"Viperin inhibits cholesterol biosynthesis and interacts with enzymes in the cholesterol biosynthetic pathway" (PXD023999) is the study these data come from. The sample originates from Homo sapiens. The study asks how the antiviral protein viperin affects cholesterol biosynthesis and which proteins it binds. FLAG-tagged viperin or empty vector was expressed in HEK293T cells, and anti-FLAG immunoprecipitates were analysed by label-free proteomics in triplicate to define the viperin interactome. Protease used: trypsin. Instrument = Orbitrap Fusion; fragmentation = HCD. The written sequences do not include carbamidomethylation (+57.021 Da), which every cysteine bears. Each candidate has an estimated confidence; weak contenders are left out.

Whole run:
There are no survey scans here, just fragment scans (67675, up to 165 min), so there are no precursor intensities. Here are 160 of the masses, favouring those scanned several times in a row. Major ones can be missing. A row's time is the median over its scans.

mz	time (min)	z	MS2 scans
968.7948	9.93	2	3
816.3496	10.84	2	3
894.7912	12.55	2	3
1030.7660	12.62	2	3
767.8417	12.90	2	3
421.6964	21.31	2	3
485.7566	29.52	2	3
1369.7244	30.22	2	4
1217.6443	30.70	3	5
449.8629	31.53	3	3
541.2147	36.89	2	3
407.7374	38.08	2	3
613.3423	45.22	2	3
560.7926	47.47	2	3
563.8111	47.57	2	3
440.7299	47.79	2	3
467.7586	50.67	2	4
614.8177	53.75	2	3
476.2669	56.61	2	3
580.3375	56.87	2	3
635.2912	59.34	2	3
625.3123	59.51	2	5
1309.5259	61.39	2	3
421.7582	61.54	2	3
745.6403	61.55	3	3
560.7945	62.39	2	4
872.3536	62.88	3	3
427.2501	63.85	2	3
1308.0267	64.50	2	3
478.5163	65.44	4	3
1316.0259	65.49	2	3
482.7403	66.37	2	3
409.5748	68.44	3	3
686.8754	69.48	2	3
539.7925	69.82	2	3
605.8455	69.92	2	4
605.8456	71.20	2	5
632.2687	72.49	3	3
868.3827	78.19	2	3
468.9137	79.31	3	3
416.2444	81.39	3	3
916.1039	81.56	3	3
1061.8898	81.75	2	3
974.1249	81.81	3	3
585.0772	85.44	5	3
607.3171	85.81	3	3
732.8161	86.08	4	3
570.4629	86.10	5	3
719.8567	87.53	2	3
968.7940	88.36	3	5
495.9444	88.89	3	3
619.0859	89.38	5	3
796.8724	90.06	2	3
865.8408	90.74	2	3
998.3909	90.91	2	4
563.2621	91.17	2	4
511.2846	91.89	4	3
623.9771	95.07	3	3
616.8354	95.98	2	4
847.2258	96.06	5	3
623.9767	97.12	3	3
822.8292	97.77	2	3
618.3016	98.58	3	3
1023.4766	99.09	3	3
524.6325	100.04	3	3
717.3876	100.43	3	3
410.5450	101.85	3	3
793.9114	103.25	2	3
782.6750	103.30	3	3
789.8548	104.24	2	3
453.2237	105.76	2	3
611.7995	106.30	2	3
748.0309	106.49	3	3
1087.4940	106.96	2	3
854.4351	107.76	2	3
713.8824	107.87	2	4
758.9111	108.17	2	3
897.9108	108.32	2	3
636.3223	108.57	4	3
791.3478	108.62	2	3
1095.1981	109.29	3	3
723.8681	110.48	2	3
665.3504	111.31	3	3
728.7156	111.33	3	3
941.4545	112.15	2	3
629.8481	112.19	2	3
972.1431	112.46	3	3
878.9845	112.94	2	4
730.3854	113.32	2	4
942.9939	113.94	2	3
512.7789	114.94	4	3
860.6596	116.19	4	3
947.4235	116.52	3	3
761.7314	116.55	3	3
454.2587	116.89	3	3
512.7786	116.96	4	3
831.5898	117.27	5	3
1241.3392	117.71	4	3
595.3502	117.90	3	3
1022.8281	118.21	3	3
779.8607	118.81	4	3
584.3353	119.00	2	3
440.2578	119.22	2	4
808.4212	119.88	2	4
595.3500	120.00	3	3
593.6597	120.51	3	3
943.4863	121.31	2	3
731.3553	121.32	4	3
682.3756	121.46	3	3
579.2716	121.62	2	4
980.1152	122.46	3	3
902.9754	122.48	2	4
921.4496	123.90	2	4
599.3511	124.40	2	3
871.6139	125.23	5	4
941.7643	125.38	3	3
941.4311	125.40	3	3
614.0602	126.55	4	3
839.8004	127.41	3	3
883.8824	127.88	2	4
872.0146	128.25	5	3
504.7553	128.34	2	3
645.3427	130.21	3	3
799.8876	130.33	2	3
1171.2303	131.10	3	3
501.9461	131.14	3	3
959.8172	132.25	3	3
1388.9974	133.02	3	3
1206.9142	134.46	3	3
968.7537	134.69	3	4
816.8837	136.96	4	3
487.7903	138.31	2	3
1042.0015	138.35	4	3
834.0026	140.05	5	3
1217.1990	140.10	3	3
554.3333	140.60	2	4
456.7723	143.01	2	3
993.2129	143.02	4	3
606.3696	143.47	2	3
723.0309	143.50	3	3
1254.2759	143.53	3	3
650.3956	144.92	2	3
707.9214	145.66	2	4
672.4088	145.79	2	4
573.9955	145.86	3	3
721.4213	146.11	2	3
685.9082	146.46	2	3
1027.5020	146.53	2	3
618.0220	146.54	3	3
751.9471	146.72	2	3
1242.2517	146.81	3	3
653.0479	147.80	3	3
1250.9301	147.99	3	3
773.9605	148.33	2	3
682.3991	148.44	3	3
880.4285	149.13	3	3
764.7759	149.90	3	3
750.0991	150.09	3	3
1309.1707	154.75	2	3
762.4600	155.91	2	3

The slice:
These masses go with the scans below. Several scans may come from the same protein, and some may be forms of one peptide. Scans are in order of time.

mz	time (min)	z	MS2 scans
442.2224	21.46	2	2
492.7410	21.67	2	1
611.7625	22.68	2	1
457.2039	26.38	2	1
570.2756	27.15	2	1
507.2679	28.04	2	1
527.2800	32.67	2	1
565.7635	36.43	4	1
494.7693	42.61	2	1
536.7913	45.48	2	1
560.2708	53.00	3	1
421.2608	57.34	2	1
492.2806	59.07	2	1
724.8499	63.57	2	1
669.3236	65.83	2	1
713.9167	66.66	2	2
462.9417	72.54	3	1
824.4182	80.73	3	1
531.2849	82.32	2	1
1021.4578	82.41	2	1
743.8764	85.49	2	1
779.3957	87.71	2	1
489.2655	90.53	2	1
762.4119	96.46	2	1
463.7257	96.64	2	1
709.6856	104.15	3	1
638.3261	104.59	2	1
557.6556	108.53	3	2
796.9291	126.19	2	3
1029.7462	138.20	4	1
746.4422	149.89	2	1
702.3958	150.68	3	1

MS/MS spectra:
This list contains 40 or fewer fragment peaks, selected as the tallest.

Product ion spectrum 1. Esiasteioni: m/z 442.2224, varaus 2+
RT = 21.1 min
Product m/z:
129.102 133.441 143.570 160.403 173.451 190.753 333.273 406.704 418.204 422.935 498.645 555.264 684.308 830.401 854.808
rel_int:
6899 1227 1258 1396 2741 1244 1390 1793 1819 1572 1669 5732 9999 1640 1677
Peak identities: 418.204 [y3]; 555.264 [y4]; 684.308 [y5]; 406.704 [y6^2]
Interpretation: AKEHNER - near certain
From: Peptidyl-prolyl cis-trans isomerase FKBP5 (FKBP5, Q13451)

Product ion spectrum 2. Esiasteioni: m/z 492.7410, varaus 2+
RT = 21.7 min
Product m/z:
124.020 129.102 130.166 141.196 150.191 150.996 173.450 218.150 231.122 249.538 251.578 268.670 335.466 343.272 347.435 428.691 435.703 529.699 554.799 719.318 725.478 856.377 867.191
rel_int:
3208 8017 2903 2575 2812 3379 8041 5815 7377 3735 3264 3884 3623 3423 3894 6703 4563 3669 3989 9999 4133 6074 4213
Peak identities: 218.150 [y2]; 231.122 [y4^2]; 719.318 [y6]; 856.377 [y7]; 428.691 [y7^2]; 129.102 [y1-H2O]
Interpretation: KHEENEAK - near certain
From: Early endosome antigen 1 (EEA1, Q15075)

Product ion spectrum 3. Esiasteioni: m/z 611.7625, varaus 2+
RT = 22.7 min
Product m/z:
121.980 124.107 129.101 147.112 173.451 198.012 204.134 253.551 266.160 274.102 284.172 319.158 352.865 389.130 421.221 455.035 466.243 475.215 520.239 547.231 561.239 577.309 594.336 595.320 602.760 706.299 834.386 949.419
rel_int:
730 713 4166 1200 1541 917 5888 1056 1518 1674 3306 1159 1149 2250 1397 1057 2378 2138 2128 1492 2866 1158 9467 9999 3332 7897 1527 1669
Peak identities: 147.112 [y1]; 204.134 [y2]; 319.158 [y3]; 520.239 [y5]; 706.299 [y7]; 834.386 [y8]; 949.419 [y9]; 475.215 [y9^2]; 561.239 [y11^2]; 274.102 [b3]; 389.130 [b4]; 129.101 [y1-H2O]; 602.760 [precursor-H2O^2]
Interpretation: TGDDKGESNDGK - near certain
From: Tyrosine-protein phosphatase non-receptor type 11 (PTPN11, Q06124)

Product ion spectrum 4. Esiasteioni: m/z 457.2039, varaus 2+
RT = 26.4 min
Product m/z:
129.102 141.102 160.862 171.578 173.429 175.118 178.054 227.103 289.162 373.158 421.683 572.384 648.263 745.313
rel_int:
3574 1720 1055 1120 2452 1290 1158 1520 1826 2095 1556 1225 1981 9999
Peak identities: 175.118 [y1]; 289.162 [y2]; 648.263 [y5]; 745.313 [y6]; 373.158 [y6^2]; 421.683 [y7^2]; 141.102 [a2]; 227.103 [int. PE]
Interpretation: APPEDDNR - near certain
From: CCR4-NOT transcription complex subunit 1 (CNOT1, A5YKK6)

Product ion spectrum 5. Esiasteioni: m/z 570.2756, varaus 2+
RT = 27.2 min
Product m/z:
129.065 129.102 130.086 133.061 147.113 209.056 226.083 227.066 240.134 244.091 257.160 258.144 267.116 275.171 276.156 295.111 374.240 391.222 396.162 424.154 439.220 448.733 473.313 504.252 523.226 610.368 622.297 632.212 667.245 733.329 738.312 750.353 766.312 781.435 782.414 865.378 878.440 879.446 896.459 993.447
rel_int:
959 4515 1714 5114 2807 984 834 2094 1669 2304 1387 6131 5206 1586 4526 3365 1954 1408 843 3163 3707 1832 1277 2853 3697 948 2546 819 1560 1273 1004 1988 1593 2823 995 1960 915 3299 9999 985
Peak identities: 147.113 [y1]; 275.171 [y2]; 374.240 [y3]; 473.313 [y4]; 610.368 [y5]; 781.435 [y7]; 391.222 [y7^2]; 896.459 [y8]; 448.733 [y8^2]; 244.091 [b2]; 667.245 [b6]; 766.312 [b7]; 865.378 [b8]; 993.447 [b9]; 129.102 [y1-H2O]; 130.086 [y1-NH3]; 257.160 [y2-H2O]; 258.144 [y2-NH3]; 504.252 [y9-NH3^2]; 226.083 [b2-H2O]; 227.066 [b2-NH3]
Interpretation: DQN(deam)GNHVVQK - very likely; or DQNGN(deam)HVVQK - long shot
The peaks do not settle the modification site.
From: Pumilio homolog 1 (PUM1, Q14671) (or a close relative)

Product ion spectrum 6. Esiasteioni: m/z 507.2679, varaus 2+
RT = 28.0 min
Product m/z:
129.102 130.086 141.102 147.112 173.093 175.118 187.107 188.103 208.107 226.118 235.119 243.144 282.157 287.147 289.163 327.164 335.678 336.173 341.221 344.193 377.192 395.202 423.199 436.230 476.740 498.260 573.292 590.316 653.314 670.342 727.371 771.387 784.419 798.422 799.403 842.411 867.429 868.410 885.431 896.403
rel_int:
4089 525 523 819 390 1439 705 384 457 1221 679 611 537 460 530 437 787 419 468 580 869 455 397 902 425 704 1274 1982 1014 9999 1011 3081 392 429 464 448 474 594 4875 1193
Peak identities: 175.118 [y1]; 289.163 [y2]; 436.230 [y3]; 573.292 [y4]; 287.147 [y4^2]; 670.342 [y5]; 335.678 [y5^2]; 771.387 [y6]; 885.431 [y7]; 243.144 [b2]; 344.193 [b3]; 653.314 [y5-NH3]; 377.192 [y6-H2O^2]; 867.429 [y7-H2O]; 868.410 [y7-NH3]; 226.118 [b2-NH3]; 327.164 [b3-NH3]; 498.260 [precursor-H2O^2]; 235.119 [int. PH]
Interpretation: KNTPHFNR - near certain
From: Ribosomal RNA processing protein 1 homolog B (RRP1B, Q14684)

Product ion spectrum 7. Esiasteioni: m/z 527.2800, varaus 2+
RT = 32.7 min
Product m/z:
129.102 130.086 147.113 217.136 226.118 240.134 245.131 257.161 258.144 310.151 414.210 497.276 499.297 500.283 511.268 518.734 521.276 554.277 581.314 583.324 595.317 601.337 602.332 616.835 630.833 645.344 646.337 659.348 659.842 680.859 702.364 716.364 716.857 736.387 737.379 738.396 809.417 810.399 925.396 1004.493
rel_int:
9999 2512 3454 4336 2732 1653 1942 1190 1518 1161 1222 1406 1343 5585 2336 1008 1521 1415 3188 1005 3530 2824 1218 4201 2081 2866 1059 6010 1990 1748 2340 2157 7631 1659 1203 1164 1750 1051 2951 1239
Peak identities: 147.113 [y1]; 500.283 [y4]; 601.337 [y5]; 738.396 [y6]; 809.417 [y7]; 245.131 [b2]; 554.277 [b5]; 129.102 [y1-H2O]; 130.086 [y1-NH3]; 257.161 [y2-H2O]; 258.144 [y2-NH3]; 583.324 [y5-H2O]; 217.136 [a2]; 310.151 [int. AHT]
Interpretation: MLAHTPQQK - near certain
From: CCR4-NOT transcription complex subunit 1 (CNOT1, A5YKK6)

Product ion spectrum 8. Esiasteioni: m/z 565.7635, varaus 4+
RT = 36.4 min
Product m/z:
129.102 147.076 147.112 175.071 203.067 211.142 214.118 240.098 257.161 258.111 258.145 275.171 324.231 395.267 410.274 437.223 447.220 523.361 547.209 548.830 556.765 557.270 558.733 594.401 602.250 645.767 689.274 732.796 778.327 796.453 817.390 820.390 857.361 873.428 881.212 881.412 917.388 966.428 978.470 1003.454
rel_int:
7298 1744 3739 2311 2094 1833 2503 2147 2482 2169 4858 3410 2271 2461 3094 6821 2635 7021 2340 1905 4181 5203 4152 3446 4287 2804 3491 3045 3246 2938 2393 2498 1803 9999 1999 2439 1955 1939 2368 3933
Peak identities: 147.112 [y1]; 275.171 [y2]; 447.220 [y4]; 778.327 [y7]; 558.733 [y11^2]; 602.250 [y12^2]; 645.767 [y13^2]; 689.274 [y14^2]; 732.796 [y15^2]; 410.274 [b4]; 523.361 [b5]; 594.401 [b6]; 796.453 [b8]; 129.102 [y1-H2O]; 257.161 [y2-H2O]; 258.145 [y2-NH3]; 917.388 [y19-NH3^2]; 147.076 [int. SS-CO]; 175.071 [int. SS]; 203.067 [int. SD]; 211.142 [int. PL]; 324.231 [int. PLL]; 395.267 [int. APLL]
Interpretation: KAPLLASDSSSSGGSHSEDGDQK - near certain
From: Serine/threonine-protein phosphatase 6 regulatory subunit 2 (PPP6R2, O75170)

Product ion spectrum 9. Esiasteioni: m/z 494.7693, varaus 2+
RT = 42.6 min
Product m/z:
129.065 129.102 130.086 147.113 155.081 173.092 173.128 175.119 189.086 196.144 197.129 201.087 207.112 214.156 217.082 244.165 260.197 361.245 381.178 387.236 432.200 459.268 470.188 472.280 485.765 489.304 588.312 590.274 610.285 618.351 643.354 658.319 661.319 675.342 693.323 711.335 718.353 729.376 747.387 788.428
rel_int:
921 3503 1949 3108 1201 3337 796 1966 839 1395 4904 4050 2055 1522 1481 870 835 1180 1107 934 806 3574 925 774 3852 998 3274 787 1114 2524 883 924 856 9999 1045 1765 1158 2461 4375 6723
Peak identities: 147.113 [y1]; 260.197 [y2]; 361.245 [y3]; 489.304 [y4]; 618.351 [y5]; 747.387 [y6]; 129.102 [y1-H2O]; 130.086 [y1-NH3]; 472.280 [y4-NH3]; 729.376 [y6-H2O]; 610.285 [b5-H2O]; 711.335 [b6-H2O]; 214.156 [a2]; 485.765 [precursor-H2O^2]
Interpretation: QIEEQTIK - near certain
From: Radixin (RDX, P35241)

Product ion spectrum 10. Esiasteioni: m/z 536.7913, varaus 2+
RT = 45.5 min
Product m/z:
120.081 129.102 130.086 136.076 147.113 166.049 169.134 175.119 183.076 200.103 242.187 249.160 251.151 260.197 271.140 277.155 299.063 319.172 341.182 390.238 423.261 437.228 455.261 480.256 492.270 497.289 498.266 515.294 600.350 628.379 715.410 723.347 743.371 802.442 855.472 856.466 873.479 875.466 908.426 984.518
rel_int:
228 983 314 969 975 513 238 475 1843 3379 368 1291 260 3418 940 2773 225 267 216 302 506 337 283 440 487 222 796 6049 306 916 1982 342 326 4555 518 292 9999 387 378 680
Peak identities: 175.119 [y1]; 319.172 [y3]; 515.294 [y5]; 628.379 [y6]; 715.410 [y7]; 802.442 [y8]; 873.479 [y9]; 200.103 [b2]; 271.140 [b3]; 498.266 [y5-NH3]; 855.472 [y9-H2O]; 984.518 [y10-NH3]; 492.270 [y10-H2O^2]; 183.076 [b2-NH3]; 341.182 [int. PVGS]
Interpretation: AQASSIPVGSR - near certain
From: Tubulin-folding cofactor B (TBCB, Q99426)

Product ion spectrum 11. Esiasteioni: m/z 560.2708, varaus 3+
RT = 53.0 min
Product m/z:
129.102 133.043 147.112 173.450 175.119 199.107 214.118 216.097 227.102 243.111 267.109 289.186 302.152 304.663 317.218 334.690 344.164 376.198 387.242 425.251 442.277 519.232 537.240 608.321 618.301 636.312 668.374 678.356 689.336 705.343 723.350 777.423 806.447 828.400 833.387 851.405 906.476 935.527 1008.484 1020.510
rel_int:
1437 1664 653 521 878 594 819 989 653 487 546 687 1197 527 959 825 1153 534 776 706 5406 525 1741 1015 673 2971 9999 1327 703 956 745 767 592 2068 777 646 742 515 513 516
Peak identities: 175.119 [y1]; 442.277 [y4]; 668.374 [y6]; 334.690 [y6^2]; 828.400 [y7]; 267.109 [b2]; 537.240 [b6]; 636.312 [b7]; 723.350 [b8]; 851.405 [b9]; 425.251 [y4-NH3]; 519.232 [b6-H2O]; 618.301 [b7-H2O]; 833.387 [b9-H2O]; 199.107 [int. PE-CO]; 214.118 [int. GVG]; 216.097 [int. SQ]; 227.102 [int. PE]; 133.043 [immonium C(cam)]
Interpretation: EHGVGGVSQCPEPGLR - near certain
From: 182 kDa tankyrase-1-binding protein (TNKS1BP1, Q9C0C2)

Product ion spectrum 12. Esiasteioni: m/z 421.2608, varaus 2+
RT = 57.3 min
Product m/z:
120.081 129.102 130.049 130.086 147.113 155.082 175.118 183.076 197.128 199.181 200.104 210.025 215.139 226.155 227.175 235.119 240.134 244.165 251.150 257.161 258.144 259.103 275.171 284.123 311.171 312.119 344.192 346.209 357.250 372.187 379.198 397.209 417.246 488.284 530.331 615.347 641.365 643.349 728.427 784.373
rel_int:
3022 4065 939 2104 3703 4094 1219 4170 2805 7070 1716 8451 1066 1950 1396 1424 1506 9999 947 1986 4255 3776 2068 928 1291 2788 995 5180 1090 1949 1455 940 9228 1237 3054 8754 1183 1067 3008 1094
Peak identities: 147.113 [y1]; 244.165 [y2]; 357.250 [y3]; 615.347 [y6]; 728.427 [y7]; 227.175 [b2]; 129.102 [y1-H2O]; 130.086 [y1-NH3]; 226.155 [y2-H2O]; 199.181 [a2]; 240.134 [int. LSG-H2O]; 258.144 [int. LSG]; 259.103 [int. SGN]; 372.187 [int. LSGN]
Interpretation: ILSGNLPK - near certain
From: Vacuolar protein sorting-associated protein 53 homolog (VPS53, Q5VIR6)

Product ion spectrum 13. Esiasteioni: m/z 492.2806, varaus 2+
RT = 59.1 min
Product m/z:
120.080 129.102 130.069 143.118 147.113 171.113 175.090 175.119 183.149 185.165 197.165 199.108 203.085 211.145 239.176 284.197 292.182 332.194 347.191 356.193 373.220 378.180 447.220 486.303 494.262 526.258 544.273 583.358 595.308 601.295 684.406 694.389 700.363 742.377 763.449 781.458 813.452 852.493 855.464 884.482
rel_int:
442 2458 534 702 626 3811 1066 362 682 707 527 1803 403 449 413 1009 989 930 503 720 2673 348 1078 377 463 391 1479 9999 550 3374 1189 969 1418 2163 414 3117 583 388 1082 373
Peak identities: 147.113 [y1]; 347.191 [y3]; 494.262 [y4]; 595.308 [y5]; 742.377 [y6]; 855.464 [y7]; 129.102 [y1-H2O]; 120.080 [immonium F]
Interpretation: KIFTFAEK - very likely
From: Tyrosine--tRNA ligase, cytoplasmic (YARS1, P54577)
Another precursor seems to contribute: MAPTPIPTR [z=2] - 175.119 [y1]; 203.085 [b2]; 373.220 [y3]; 486.303 [y4]; 583.358 [y5]; 684.406 [y6]; 781.458 [y7]; 852.493 [y8]

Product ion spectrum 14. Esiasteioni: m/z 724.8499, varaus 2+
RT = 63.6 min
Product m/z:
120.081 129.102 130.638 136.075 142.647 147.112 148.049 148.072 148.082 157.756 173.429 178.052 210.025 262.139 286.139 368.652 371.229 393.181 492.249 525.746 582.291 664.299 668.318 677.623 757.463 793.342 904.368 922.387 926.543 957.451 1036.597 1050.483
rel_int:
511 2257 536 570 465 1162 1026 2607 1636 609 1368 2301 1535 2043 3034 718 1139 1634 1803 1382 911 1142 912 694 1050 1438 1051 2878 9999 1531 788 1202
Peak identities: 147.112 [y1]; 262.139 [y2]; 393.181 [y3]; 492.249 [y4]; 664.299 [y6]; 793.342 [y7]; 922.387 [y8]; 1050.483 [y9]; 525.746 [y9^2]; 582.291 [y10^2]; 668.318 [y12^2]; 286.139 [b3]; 957.451 [b9]; 129.102 [y1-H2O]; 904.368 [y8-H2O]; 371.229 [int. LKE]
Interpretation: LGDLKEEGDVMDK - near certain
From: Pumilio homolog 1 (PUM1, Q14671)

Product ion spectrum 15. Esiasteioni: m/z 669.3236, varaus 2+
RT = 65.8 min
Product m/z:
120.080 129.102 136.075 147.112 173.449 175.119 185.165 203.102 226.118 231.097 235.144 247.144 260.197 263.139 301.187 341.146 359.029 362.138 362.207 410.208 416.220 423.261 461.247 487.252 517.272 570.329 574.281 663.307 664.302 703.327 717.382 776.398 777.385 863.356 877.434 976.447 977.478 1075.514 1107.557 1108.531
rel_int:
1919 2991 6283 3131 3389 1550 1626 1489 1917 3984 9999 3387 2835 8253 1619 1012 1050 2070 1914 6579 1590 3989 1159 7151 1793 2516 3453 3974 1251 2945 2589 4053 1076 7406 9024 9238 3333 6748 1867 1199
Peak identities: 147.112 [y1]; 487.252 [y4]; 574.281 [y5]; 703.327 [y6]; 863.356 [y7]; 976.447 [y8]; 1075.514 [y9]; 263.139 [b2]; 362.207 [b3]; 129.102 [y1-H2O]; 235.144 [a2]; 226.118 [int. PQ]; 341.146 [int. PQD]; 136.075 [immonium Y]
Interpretation: YVVLCESPQDK - near certain
From: TBC1 domain family member 15 (TBC1D15, Q8TC07)

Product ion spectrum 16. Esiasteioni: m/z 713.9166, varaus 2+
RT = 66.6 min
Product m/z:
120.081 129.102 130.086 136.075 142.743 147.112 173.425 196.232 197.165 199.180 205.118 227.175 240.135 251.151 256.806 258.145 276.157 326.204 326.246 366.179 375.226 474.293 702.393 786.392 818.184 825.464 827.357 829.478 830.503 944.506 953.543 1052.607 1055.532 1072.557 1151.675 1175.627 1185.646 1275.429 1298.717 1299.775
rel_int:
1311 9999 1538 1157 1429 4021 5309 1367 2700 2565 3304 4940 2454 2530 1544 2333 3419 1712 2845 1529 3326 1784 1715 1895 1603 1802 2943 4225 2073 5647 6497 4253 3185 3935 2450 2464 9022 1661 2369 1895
Peak identities: 147.112 [y1]; 276.157 [y2]; 375.226 [y3]; 474.293 [y4]; 829.478 [y8]; 944.506 [y9]; 1072.557 [y10]; 1185.646 [y11]; 1298.717 [y12]; 953.543 [b9]; 1052.607 [b10]; 1151.675 [b11]; 129.102 [y1-H2O]; 130.086 [y1-NH3]; 258.145 [y2-H2O]; 1055.532 [y10-NH3]; 199.180 [int. IL-CO]; 227.175 [int. IL]
Interpretation: KILQDGGLQVVEK - near certain
From: D-3-phosphoglycerate dehydrogenase (PHGDH, O43175)

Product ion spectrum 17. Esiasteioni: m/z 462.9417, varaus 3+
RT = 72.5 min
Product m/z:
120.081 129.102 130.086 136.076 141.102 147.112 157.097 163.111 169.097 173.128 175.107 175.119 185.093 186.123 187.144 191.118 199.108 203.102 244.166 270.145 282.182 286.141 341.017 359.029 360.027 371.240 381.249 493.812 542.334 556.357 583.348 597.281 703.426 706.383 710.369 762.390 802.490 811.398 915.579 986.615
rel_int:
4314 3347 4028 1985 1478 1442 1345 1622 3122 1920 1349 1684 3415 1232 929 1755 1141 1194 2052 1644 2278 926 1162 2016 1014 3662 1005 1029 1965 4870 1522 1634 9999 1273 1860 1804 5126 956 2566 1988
Peak identities: 175.119 [y1]; 371.240 [y3]; 186.123 [y3^2]; 556.357 [y5]; 703.426 [y6]; 802.490 [y7]; 915.579 [y8]; 986.615 [y9]; 493.812 [y9^2]; 542.334 [y10^2]; 203.102 [b2]; 185.093 [b2-H2O]; 286.141 [b3-H2O]; 175.107 [a2]; 141.102 [int. PA-CO]; 169.097 [int. PA]; 199.108 [int. TP]; 270.145 [int. TPA]; 282.182 [int. PAL]; 381.249 [int. PALV]; 120.081 [immonium F]
Interpretation: TTTPALVFGKPVR - near certain
From: Matrin-3 (MATR3, P43243)

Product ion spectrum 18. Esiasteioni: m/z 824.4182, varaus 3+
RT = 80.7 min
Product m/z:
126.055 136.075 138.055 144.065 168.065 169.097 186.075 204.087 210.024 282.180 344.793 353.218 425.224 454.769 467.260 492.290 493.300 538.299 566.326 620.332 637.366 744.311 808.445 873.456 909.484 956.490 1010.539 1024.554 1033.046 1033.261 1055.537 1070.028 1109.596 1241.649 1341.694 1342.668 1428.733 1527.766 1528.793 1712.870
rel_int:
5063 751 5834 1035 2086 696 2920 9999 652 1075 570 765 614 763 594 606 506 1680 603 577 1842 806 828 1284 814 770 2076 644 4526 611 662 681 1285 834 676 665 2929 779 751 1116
Peak identities: 808.445 [y8]; 909.484 [y9]; 1010.539 [y10]; 1109.596 [y11]; 1341.694 [y13]; 1428.733 [y14]; 1527.766 [y15]; 1712.870 [y17]; 169.097 [b2]; 282.180 [b3]; 353.218 [b4]; 538.299 [b6]; 637.366 [b7]; 956.490 [b10]; 1055.537 [b11]; 620.332 [b7-NH3]; 1528.793 [b16-H2O]; 138.055 [HexNAc fragment oxonium]; 144.065 [HexNAc fragment oxonium]; 168.065 [HexNAc-2H2O oxonium]; 186.075 [HexNAc-H2O oxonium]; 204.087 [HexNAc oxonium]; 1033.046 [Y0^2]; 467.260 [int. PLAGQ]; 566.326 [int. PLAGQV]
Interpretation: APLAGQVSTMVTTSTTTTVAK, carrying O-linked sugar of composition HexNAc2 (+406.159 Da) at an undetermined site - very likely
From: CCR4-NOT transcription complex subunit 1 (CNOT1, A5YKK6)

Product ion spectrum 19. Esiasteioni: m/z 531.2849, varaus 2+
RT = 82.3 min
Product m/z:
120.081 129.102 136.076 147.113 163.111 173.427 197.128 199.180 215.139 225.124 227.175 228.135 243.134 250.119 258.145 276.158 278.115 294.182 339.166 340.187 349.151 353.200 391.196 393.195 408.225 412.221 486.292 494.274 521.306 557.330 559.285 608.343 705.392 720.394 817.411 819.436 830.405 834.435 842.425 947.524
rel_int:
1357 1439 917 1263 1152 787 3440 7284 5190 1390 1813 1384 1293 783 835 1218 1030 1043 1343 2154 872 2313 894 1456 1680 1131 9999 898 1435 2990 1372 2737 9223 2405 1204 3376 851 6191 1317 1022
Peak identities: 147.113 [y1]; 294.182 [y2]; 408.225 [y3]; 521.306 [y4]; 608.343 [y5]; 705.392 [y6]; 353.200 [y6^2]; 819.436 [y7]; 243.134 [b2]; 129.102 [y1-H2O]; 391.196 [y3-NH3]; 225.124 [b2-H2O]; 339.166 [b3-H2O]; 215.139 [a2]; 412.221 [int. LNPS]; 559.285 [int. PSLNF]; 120.081 [immonium F]
Interpretation: ELNPSLNFK - near certain
From: CCR4-NOT transcription complex subunit 1 (CNOT1, A5YKK6)
Another precursor seems to contribute: LLNYAPLEK [z=2] - 227.175 [b2]; 276.158 [y2]; 486.292 [y4]; 557.330 [y5]; 720.394 [y6]; 834.435 [y7]; 947.524 [y8]

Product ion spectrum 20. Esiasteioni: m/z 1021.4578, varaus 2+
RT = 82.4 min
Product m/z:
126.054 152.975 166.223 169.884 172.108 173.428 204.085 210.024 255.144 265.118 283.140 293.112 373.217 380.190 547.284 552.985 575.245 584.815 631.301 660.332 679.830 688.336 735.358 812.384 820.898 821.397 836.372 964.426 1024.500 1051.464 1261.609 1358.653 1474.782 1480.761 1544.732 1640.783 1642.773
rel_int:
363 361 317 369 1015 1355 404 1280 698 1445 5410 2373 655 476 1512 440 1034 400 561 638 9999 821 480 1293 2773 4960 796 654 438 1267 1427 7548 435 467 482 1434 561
Peak identities: none made
Interpretation: unknown

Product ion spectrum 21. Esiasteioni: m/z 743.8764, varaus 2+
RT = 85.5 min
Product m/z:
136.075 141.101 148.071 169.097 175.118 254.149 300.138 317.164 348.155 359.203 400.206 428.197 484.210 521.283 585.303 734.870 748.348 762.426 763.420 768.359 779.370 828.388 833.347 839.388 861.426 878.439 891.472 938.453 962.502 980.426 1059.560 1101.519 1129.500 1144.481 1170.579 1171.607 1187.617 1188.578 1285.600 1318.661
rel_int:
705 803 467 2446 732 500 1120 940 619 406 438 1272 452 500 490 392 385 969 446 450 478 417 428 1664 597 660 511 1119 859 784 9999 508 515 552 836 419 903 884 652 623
Peak identities: 175.118 [y1]; 521.283 [y4]; 762.426 [y6]; 891.472 [y7]; 962.502 [y8]; 1059.560 [y9]; 1187.617 [y10]; 1318.661 [y11]; 169.097 [b2]; 300.138 [b3]; 428.197 [b4]; 1170.579 [y10-NH3]; 585.303 [y10-H2O^2]; 141.101 [a2]; 734.870 [precursor-H2O^2]
Interpretation: PAMQPAEIQFAQR - near certain
From: Ribosomal RNA processing protein 1 homolog B (RRP1B, Q14684)

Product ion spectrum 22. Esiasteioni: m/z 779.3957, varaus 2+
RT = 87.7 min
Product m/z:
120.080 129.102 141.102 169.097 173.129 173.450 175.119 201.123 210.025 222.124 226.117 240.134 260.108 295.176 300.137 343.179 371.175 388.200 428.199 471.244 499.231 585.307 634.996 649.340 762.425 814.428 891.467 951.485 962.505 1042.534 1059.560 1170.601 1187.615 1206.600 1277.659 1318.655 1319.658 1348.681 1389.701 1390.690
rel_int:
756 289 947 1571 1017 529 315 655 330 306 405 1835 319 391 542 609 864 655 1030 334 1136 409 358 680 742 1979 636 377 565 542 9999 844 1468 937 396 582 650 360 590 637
Relative to scan 21, this peptide measures about 71.04 Da heavier. Shared peaks include that scan's y1, y6, y7, y8, y9, y10 and y11. Moved by the same mass: scan 21's b2 to 240.134 (b3 here), b3 to 371.175 (b4 here), b4 to 499.231 (b5 here).
Peak identities: 175.119 [y1]; 649.340 [y5]; 762.425 [y6]; 891.467 [y7]; 962.505 [y8]; 1059.560 [y9]; 1187.615 [y10]; 1318.655 [y11]; 1389.701 [y12]; 169.097 [b2]; 240.134 [b3]; 371.175 [b4]; 499.231 [b5]; 1042.534 [y9-NH3]; 585.307 [y10-H2O^2]; 222.124 [b3-H2O]; 141.102 [a2]; 343.179 [a4]; 226.117 [int. QP]; 260.108 [int. MQ]; 300.137 [int. PAM]; 428.199 [int. PAMQ]; 120.080 [immonium F]; 1319.658 [y11 iso1]
Interpretation: APAMQPAEIQFAQR - near certain
From: Ribosomal RNA processing protein 1 homolog B (RRP1B, Q14684)

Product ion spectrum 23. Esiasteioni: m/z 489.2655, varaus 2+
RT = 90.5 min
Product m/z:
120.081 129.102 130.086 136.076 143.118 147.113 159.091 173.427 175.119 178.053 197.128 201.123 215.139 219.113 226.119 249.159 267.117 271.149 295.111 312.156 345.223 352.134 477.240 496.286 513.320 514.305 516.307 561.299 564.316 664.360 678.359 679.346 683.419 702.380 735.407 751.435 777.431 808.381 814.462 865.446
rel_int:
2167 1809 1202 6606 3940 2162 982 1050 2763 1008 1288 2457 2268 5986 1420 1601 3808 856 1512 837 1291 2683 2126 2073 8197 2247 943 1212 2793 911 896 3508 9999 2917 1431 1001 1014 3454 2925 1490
Peak identities: 175.119 [y1]; 513.320 [y4]; 683.419 [y6]; 814.462 [y7]; 295.111 [b2]; 352.134 [b3]; 496.286 [y4-NH3]; 267.117 [a2]; 226.119 [int. PQ]; 136.076 [immonium Y]
Interpretation: YMGIPQIR - near certain
From: Vacuolar protein sorting-associated protein 53 homolog (VPS53, Q5VIR6)

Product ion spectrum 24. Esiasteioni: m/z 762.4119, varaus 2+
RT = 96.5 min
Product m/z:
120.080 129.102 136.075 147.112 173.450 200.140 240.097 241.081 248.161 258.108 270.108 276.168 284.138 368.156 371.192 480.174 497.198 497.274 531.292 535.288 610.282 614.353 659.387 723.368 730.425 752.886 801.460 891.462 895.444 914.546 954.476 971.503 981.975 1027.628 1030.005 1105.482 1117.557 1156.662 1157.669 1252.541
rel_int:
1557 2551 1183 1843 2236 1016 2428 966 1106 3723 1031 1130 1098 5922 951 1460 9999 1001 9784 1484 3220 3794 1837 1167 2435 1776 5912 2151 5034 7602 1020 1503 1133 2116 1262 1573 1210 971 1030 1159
Peak identities: 147.112 [y1]; 248.161 [y2]; 531.292 [y4]; 659.387 [y5]; 730.425 [y6]; 801.460 [y7]; 914.546 [y8]; 1027.628 [y9]; 1156.662 [y10]; 240.097 [b2]; 368.156 [b3]; 497.198 [b4]; 610.282 [b5]; 723.368 [b6]; 497.274 [b9^2]; 129.102 [y1-H2O]; 480.174 [b4-NH3]; 200.140 [int. AK]; 258.108 [int. QE]; 284.138 [int. PW]; 371.192 [int. QEI]; 1157.669 [y10 iso1]
Interpretation: (pyro)-QQQEILAAKPWTK - near certain
From: COP9 signalosome complex subunit 5 (COPS5, Q92905)

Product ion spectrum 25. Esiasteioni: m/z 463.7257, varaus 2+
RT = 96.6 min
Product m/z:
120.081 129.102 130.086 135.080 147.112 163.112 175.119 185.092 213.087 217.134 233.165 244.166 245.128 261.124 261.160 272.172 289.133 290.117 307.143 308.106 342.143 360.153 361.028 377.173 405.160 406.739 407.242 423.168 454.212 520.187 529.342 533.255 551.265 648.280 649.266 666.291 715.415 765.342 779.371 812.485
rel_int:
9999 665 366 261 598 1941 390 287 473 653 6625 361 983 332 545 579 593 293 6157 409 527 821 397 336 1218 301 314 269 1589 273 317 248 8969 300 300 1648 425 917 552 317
Peak identities: 147.112 [y1]; 307.143 [y2]; 454.212 [y3]; 551.265 [y4]; 666.291 [y5]; 779.371 [y6]; 261.160 [b2]; 129.102 [y1-H2O]; 130.086 [y1-NH3]; 289.133 [y2-H2O]; 290.117 [y2-NH3]; 533.255 [y4-H2O]; 648.280 [y5-H2O]; 649.266 [y5-NH3]; 233.165 [a2]; 185.092 [int. DP-CO]; 213.087 [int. DP]; 217.134 [int. PF-CO]; 245.128 [int. PF]; 308.106 [int. FC]; 360.153 [int. DPF]; 405.160 [int. PFC]; 520.187 [int. DPFC]; 120.081 [immonium F]
Interpretation: FIDPFCK - near certain
From: Ribosomal RNA processing protein 1 homolog B (RRP1B, Q14684)

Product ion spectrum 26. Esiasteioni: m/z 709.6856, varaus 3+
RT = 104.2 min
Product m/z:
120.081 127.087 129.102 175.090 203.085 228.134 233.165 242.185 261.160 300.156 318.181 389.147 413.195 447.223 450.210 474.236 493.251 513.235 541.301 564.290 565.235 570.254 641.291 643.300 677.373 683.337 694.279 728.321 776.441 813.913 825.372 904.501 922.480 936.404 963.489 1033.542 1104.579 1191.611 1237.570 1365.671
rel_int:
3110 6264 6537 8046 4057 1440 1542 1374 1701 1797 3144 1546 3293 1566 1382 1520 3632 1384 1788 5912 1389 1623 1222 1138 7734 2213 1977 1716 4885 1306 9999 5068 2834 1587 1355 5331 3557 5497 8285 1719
Peak identities: 513.235 [y4]; 570.254 [y5]; 641.291 [y6]; 728.321 [y7]; 825.372 [y8]; 413.195 [y8^2]; 1237.570 [y12]; 1365.671 [y13]; 683.337 [y13^2]; 203.085 [b2]; 389.147 [b4]; 936.404 [y9-H2O]; 175.090 [a2]; 300.156 [int. EGI]; 318.181 [int. GIF]; 447.223 [int. EGIF]; 450.210 [int. PSAGH]; 565.235 [int. PSAGHD]; 120.081 [immonium F]
Interpretation: AMEGIFIKPSVEPSAGHDEL - very likely
From: Stromal cell-derived factor 2-like protein 1 (SDF2L1, Q9HCN8)
Another precursor seems to contribute: GAVSAEQVIAGFNR [z=2] - 228.134 [b3]; 493.251 [y4]; 564.290 [y5]; 677.373 [y6]; 776.441 [y7]; 904.501 [y8]; 1033.542 [y9]; 1104.579 [y10]; 1191.611 [y11]

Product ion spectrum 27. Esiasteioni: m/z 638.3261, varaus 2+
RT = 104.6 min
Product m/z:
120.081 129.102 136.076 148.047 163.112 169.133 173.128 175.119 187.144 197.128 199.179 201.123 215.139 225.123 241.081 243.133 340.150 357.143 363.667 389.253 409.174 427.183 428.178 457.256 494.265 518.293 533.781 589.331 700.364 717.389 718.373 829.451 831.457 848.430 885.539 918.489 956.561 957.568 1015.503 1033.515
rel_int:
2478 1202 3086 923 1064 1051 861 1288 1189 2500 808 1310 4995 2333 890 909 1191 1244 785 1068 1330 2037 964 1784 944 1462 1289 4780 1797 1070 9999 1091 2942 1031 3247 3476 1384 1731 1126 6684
Peak identities: 175.119 [y1]; 389.253 [y3]; 518.293 [y4]; 589.331 [y5]; 718.373 [y6]; 831.457 [y7]; 918.489 [y8]; 1033.515 [y9]; 243.133 [b2]; 700.364 [y6-H2O]; 1015.503 [y9-H2O]; 225.123 [b2-H2O]; 340.150 [b3-H2O]; 427.183 [b4-H2O]; 215.139 [a2]; 173.128 [int. SI-CO]; 201.123 [int. SI]
Interpretation: ELDSIEAELTR - near certain
From: HAUS augmin-like complex subunit 1 (HAUS1, Q96CS2)

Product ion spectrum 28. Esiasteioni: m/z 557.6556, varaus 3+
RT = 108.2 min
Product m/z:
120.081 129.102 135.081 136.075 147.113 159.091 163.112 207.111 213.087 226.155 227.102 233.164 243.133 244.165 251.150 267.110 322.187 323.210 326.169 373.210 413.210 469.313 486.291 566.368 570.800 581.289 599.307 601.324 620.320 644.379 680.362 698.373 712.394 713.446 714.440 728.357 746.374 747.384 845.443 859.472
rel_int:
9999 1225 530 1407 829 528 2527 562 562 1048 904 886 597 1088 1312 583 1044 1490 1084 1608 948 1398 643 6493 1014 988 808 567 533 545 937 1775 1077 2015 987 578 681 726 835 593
Peak identities: 147.113 [y1]; 244.165 [y2]; 469.313 [y4]; 566.368 [y5]; 326.169 [b3]; 599.307 [b6]; 698.373 [b7]; 845.443 [b8]; 129.102 [y1-H2O]; 226.155 [y2-H2O]; 581.289 [b6-H2O]; 680.362 [b7-H2O]; 227.102 [int. PE]; 323.210 [int. PPK]; 373.210 [int. VSSV]; 120.081 [immonium F]
Interpretation: VPEVSSVFIFPPKPK - near certain

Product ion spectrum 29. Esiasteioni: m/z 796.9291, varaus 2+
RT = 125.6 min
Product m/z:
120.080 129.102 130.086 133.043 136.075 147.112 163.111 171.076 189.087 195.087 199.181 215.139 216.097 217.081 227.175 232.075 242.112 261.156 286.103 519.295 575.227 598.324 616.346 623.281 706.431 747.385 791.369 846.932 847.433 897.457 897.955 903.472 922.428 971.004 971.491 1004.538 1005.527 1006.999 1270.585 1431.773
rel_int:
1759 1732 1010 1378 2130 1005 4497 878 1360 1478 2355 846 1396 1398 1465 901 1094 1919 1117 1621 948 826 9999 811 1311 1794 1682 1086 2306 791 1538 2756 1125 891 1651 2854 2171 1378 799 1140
Peak identities: 147.112 [y1]; 519.295 [y4]; 616.346 [y5]; 747.385 [y6]; 903.472 [y8]; 1004.538 [y9]; 227.175 [b2]; 129.102 [y1-H2O]; 130.086 [y1-NH3]; 199.181 [a2]; 120.080 [immonium F]
Interpretation: ILTNFTGVMPPQFK - near certain
From: CCR4-NOT transcription complex subunit 1 (CNOT1, A5YKK6)

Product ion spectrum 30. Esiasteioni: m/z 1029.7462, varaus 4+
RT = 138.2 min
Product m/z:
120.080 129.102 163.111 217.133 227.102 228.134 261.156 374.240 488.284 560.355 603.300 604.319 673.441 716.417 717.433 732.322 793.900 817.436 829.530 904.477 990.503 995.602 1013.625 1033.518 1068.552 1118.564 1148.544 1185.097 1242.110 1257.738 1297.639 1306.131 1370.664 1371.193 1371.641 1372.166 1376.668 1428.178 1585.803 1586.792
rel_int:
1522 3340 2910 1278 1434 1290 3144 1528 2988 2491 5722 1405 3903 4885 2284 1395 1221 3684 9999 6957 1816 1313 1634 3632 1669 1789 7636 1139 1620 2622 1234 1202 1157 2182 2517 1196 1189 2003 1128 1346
Peak identities: 261.156 [y2]; 374.240 [y3]; 488.284 [y4]; 817.436 [y7]; 904.477 [y8]; 1033.518 [y9]; 1148.544 [y10]; 1376.668 [y12]; 829.530 [b8]; 1013.625 [b10]; 1257.738 [b12]; 1306.131 [b23^2]; 1370.664 [b24^2]; 1428.178 [b25^2]; 995.602 [b10-H2O]; 1297.639 [b23-NH3^2]; 129.102 [a2]; 227.102 [int. PE]; 228.134 [int. NL]; 560.355 [int. PVLHL]; 673.441 [int. PVLHLI]; 120.080 [immonium F]
Interpretation: GVPVLHLIPSPFPEVWHTMDDNEEN(deam)LDESTIDNLNK - toss-up; or GVPVLHLIPSPFPEVWHTMDDNEENLDESTIDNLNK via the M+1 peak - long shot; or GVPVLHLIPSPFPEVWHTMDDN(deam)EENLDESTIDNLNK - long shot
From: Glutaminyl-peptide cyclotransferase (QPCT, Q16769)

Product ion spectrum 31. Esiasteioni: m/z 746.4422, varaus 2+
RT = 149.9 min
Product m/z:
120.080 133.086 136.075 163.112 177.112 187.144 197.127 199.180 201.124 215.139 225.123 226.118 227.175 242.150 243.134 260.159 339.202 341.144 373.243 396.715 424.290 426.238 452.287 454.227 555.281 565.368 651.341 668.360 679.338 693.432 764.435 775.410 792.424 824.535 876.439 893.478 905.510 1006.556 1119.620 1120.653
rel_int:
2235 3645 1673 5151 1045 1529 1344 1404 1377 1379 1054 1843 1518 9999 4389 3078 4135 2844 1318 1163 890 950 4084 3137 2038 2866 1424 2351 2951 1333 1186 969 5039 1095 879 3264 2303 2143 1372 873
Peak identities: 260.159 [y2]; 373.243 [y3]; 824.535 [y7]; 215.139 [b2]; 555.281 [b5]; 668.360 [b6]; 893.478 [b8]; 1006.556 [b9]; 1119.620 [b10]; 242.150 [y2-H2O]; 243.134 [y2-NH3]; 197.127 [b2-H2O]; 651.341 [b6-NH3]; 876.439 [b8-NH3]; 187.144 [a2]; 339.202 [int. LPQ]; 341.144 [int. PEN]; 452.287 [int. LPQI]; 454.227 [int. PENL]; 565.368 [int. PQILL]; 679.338 [int. PENLPQ]; 693.432 [int. PQILLQ]
Interpretation: ITPENLPQILLQL - near certain
From: Matrin-3 (MATR3, P43243)

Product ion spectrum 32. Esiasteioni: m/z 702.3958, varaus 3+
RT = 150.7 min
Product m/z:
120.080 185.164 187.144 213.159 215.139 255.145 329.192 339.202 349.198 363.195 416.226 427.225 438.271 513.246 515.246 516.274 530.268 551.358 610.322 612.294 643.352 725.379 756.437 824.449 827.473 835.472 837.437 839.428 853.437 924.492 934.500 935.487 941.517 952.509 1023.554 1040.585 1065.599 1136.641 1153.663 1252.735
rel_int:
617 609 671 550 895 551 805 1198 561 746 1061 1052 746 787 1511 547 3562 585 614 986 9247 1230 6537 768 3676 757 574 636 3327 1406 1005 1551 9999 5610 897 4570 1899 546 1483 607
Peak identities: 329.192 [y3]; 416.226 [y4]; 530.268 [y5]; 643.352 [y6]; 756.437 [y7]; 827.473 [y8]; 941.517 [y9]; 1040.585 [y10]; 1153.663 [y11]; 1252.735 [y12]; 215.139 [b2]; 515.246 [b5]; 612.294 [b6]; 725.379 [b7]; 853.437 [b8]; 952.509 [b9]; 1065.599 [b10]; 255.145 [y2-NH3]; 513.246 [y5-NH3]; 924.492 [y9-NH3]; 1023.554 [y10-NH3]; 1136.641 [y11-NH3]; 934.500 [b9-H2O]; 935.487 [b9-NH3]; 187.144 [a2]; 185.164 [int. VL-CO]; 213.159 [int. VL]; 339.202 [int. PLQ]; 438.271 [int. PLQV]; 551.358 [int. PLQVL]
Interpretation: LTGENPLQVLVNAIINSGPR - near certain
From: Small ribosomal subunit protein uS7 (RPS5, P46782)

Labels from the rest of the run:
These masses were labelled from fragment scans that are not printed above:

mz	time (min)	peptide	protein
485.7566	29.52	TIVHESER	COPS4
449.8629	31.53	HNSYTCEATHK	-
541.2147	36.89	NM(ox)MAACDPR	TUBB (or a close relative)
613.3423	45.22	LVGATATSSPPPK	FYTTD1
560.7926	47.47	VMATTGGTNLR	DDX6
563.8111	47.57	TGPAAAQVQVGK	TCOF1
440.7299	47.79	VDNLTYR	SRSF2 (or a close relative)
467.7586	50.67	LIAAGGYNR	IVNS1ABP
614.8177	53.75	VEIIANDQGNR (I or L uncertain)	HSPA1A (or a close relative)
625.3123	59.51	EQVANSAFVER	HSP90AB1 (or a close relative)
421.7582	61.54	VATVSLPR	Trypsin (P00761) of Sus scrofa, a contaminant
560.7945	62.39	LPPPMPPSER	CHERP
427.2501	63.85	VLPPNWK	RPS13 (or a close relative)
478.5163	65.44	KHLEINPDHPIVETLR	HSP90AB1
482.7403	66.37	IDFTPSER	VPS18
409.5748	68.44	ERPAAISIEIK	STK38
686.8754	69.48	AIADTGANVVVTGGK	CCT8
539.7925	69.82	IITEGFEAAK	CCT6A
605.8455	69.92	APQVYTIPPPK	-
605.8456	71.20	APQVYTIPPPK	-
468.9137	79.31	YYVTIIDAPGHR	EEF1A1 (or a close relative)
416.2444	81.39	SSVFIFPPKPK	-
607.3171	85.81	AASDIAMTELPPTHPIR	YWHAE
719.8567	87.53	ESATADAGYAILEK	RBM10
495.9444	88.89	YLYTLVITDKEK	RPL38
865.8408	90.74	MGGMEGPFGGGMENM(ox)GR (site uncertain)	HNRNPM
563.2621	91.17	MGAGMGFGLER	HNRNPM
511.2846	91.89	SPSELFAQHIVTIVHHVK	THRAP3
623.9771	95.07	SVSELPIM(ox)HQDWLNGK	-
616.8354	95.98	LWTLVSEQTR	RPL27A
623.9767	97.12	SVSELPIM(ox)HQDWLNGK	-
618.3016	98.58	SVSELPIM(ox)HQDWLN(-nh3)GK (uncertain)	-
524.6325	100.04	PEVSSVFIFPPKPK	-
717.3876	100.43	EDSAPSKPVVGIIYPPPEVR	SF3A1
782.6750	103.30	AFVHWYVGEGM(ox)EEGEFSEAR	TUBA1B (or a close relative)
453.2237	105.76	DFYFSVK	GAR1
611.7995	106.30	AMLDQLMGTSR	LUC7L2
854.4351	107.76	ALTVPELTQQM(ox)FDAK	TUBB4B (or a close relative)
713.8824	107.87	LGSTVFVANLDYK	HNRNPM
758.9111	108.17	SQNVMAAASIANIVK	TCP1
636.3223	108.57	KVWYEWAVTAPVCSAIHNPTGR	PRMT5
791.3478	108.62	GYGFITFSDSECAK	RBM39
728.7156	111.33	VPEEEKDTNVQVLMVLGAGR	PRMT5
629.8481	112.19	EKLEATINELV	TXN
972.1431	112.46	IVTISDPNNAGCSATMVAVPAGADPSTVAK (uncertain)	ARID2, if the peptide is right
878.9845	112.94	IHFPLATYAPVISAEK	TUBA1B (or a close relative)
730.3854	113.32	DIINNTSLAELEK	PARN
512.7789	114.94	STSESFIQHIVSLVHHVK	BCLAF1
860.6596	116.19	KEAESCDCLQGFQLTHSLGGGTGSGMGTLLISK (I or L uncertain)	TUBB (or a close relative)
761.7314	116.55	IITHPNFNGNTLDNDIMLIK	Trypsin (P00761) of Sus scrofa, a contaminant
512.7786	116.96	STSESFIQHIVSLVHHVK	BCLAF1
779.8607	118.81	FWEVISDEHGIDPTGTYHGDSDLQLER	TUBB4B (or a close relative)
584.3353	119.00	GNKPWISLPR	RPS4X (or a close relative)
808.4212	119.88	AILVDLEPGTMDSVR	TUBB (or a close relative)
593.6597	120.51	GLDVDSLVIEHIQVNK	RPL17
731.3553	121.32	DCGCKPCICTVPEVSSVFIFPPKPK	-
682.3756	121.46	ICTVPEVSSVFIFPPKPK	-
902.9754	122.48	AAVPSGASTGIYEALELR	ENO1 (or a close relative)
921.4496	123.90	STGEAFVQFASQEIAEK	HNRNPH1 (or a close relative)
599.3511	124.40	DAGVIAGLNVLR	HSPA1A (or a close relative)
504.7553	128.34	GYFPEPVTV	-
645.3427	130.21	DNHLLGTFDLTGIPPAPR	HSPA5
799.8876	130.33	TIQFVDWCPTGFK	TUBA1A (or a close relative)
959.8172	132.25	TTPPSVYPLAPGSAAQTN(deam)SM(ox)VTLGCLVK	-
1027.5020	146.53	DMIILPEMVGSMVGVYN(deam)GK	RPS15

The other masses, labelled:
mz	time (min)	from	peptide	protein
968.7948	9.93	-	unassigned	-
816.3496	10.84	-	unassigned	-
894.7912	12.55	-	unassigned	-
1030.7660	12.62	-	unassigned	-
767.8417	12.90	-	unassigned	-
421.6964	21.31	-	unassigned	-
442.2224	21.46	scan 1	AKEHNER	FKBP5
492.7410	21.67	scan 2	KHEENEAK	EEA1
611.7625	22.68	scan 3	TGDDKGESNDGK	PTPN11
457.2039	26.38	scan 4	APPEDDNR	CNOT1
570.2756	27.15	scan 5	DQN(deam)GNHVVQK (site uncertain)	PUM1 (or a close relative)
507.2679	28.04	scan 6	KNTPHFNR	RRP1B
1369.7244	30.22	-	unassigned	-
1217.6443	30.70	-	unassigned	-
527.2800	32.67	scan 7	MLAHTPQQK	CNOT1
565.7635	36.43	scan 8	KAPLLASDSSSSGGSHSEDGDQK	PPP6R2
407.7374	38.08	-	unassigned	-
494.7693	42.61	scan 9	QIEEQTIK	RDX
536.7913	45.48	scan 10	AQASSIPVGSR	TBCB
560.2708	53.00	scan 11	EHGVGGVSQCPEPGLR	TNKS1BP1
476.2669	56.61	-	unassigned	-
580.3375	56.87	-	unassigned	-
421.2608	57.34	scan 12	ILSGNLPK	VPS53
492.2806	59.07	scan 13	KIFTFAEK	YARS1
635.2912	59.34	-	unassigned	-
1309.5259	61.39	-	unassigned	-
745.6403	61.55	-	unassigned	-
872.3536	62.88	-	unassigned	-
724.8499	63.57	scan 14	LGDLKEEGDVMDK	PUM1
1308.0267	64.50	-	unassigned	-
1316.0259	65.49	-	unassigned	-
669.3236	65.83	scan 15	YVVLCESPQDK	TBC1D15
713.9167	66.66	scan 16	KILQDGGLQVVEK	PHGDH
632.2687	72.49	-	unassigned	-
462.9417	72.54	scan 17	TTTPALVFGKPVR	MATR3
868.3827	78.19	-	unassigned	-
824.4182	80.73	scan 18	APLAGQVSTMVTTSTTTTVAK and O-linked sugar of composition HexNAc2 (+406.159 Da), position not fixed by the fragments	CNOT1
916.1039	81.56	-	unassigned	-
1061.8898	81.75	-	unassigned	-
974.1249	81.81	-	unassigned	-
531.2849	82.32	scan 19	ELNPSLNFK	CNOT1
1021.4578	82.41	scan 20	unassigned	-
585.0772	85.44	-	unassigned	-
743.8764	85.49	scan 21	PAMQPAEIQFAQR	RRP1B
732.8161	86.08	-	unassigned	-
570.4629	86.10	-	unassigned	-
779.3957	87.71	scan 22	APAMQPAEIQFAQR	RRP1B
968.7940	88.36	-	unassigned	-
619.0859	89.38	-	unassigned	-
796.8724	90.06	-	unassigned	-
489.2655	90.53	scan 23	YMGIPQIR	VPS53
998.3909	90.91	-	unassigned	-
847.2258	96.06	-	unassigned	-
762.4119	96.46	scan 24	(pyro)-QQQEILAAKPWTK	COPS5
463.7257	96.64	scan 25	FIDPFCK	RRP1B
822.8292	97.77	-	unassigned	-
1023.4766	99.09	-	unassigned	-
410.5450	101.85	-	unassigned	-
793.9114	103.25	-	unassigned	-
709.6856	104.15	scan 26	AMEGIFIKPSVEPSAGHDEL	SDF2L1
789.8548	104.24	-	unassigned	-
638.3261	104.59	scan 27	ELDSIEAELTR	HAUS1
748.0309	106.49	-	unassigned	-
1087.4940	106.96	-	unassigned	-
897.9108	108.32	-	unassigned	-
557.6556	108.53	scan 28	VPEVSSVFIFPPKPK	-
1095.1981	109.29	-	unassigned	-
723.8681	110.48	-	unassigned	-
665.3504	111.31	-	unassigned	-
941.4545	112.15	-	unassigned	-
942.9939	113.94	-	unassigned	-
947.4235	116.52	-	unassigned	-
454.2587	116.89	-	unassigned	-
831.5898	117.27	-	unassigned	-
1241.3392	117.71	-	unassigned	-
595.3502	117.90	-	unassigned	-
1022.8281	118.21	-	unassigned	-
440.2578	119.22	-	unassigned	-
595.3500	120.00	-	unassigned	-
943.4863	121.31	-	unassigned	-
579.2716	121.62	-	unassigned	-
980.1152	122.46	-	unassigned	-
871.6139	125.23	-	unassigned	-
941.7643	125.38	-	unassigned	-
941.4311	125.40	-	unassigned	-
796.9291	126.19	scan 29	ILTNFTGVMPPQFK	CNOT1
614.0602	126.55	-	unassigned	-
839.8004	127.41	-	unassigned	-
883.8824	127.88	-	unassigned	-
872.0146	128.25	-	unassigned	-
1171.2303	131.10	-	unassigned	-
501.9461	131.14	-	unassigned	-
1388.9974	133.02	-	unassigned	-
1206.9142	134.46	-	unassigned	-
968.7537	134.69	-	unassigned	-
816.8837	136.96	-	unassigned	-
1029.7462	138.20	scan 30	GVPVLHLIPSPFPEVWHTMDDNEEN(deam)LDESTIDNLNK (modification uncertain)	QPCT
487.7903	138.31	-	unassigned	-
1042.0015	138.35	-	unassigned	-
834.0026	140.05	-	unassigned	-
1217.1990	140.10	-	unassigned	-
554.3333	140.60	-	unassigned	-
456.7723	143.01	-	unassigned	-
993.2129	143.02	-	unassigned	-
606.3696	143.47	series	likely an ethoxylated polymer, in a series 44.026 Da apart in neutral mass	-
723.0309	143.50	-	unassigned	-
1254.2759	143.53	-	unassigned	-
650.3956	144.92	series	likely an ethoxylated polymer, in a series 44.026 Da apart in neutral mass	-
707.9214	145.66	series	likely an ethoxylated polymer, in a series 44.026 Da apart in neutral mass	-
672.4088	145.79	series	likely an ethoxylated polymer, in a series 44.026 Da apart in neutral mass	-
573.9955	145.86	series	likely an ethoxylated polymer, in a series 44.026 Da apart in neutral mass	-
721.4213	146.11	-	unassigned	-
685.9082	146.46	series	likely an ethoxylated polymer, in a series 44.026 Da apart in neutral mass	-
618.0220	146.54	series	likely an ethoxylated polymer, in a series 44.026 Da apart in neutral mass	-
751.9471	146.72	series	likely an ethoxylated polymer, in a series 44.026 Da apart in neutral mass	-
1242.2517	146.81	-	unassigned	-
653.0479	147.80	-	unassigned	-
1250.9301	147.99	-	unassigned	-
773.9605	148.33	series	likely an ethoxylated polymer, in a series 44.026 Da apart in neutral mass	-
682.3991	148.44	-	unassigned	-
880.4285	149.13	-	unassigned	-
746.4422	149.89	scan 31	ITPENLPQILLQL	MATR3
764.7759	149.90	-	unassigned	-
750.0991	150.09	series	likely an ethoxylated polymer, in a series 44.026 Da apart in neutral mass	-
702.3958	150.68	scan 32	LTGENPLQVLVNAIINSGPR	RPS5
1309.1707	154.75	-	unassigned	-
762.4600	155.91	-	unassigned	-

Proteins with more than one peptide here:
- Scans 4, 7, 18, 19 and 29: 5 peptides of CCR4-NOT transcription complex subunit 1 (CNOT1, A5YKK6). These scans cover residues 347-355, 436-443, 1030-1050, 2051-2059 and 2164-2177 of its 2376 residues.
- Scans 5 and 14: 2 peptides of Pumilio homolog 1 (PUM1, Q14671). These scans cover residues 266-278 and 967-976 of its 1186 residues. 1 of the peptides could also come from a close relative.
- Scans 6, 21, 22 and 25: 4 peptides of Ribosomal RNA processing protein 1 homolog B (RRP1B, Q14684). These scans cover residues 2-15, 192-198 and 314-321 of its 758 residues.
- Scans 12 and 23: 2 peptides of Vacuolar protein sorting-associated protein 53 homolog (VPS53, Q5VIR6). These scans cover residues 191-198 and 512-519 of its 832 residues.
- Scans 17 and 31: 2 peptides of Matrin-3 (MATR3, P43243). These scans cover residues 133-145 and 455-467 of its 847 residues.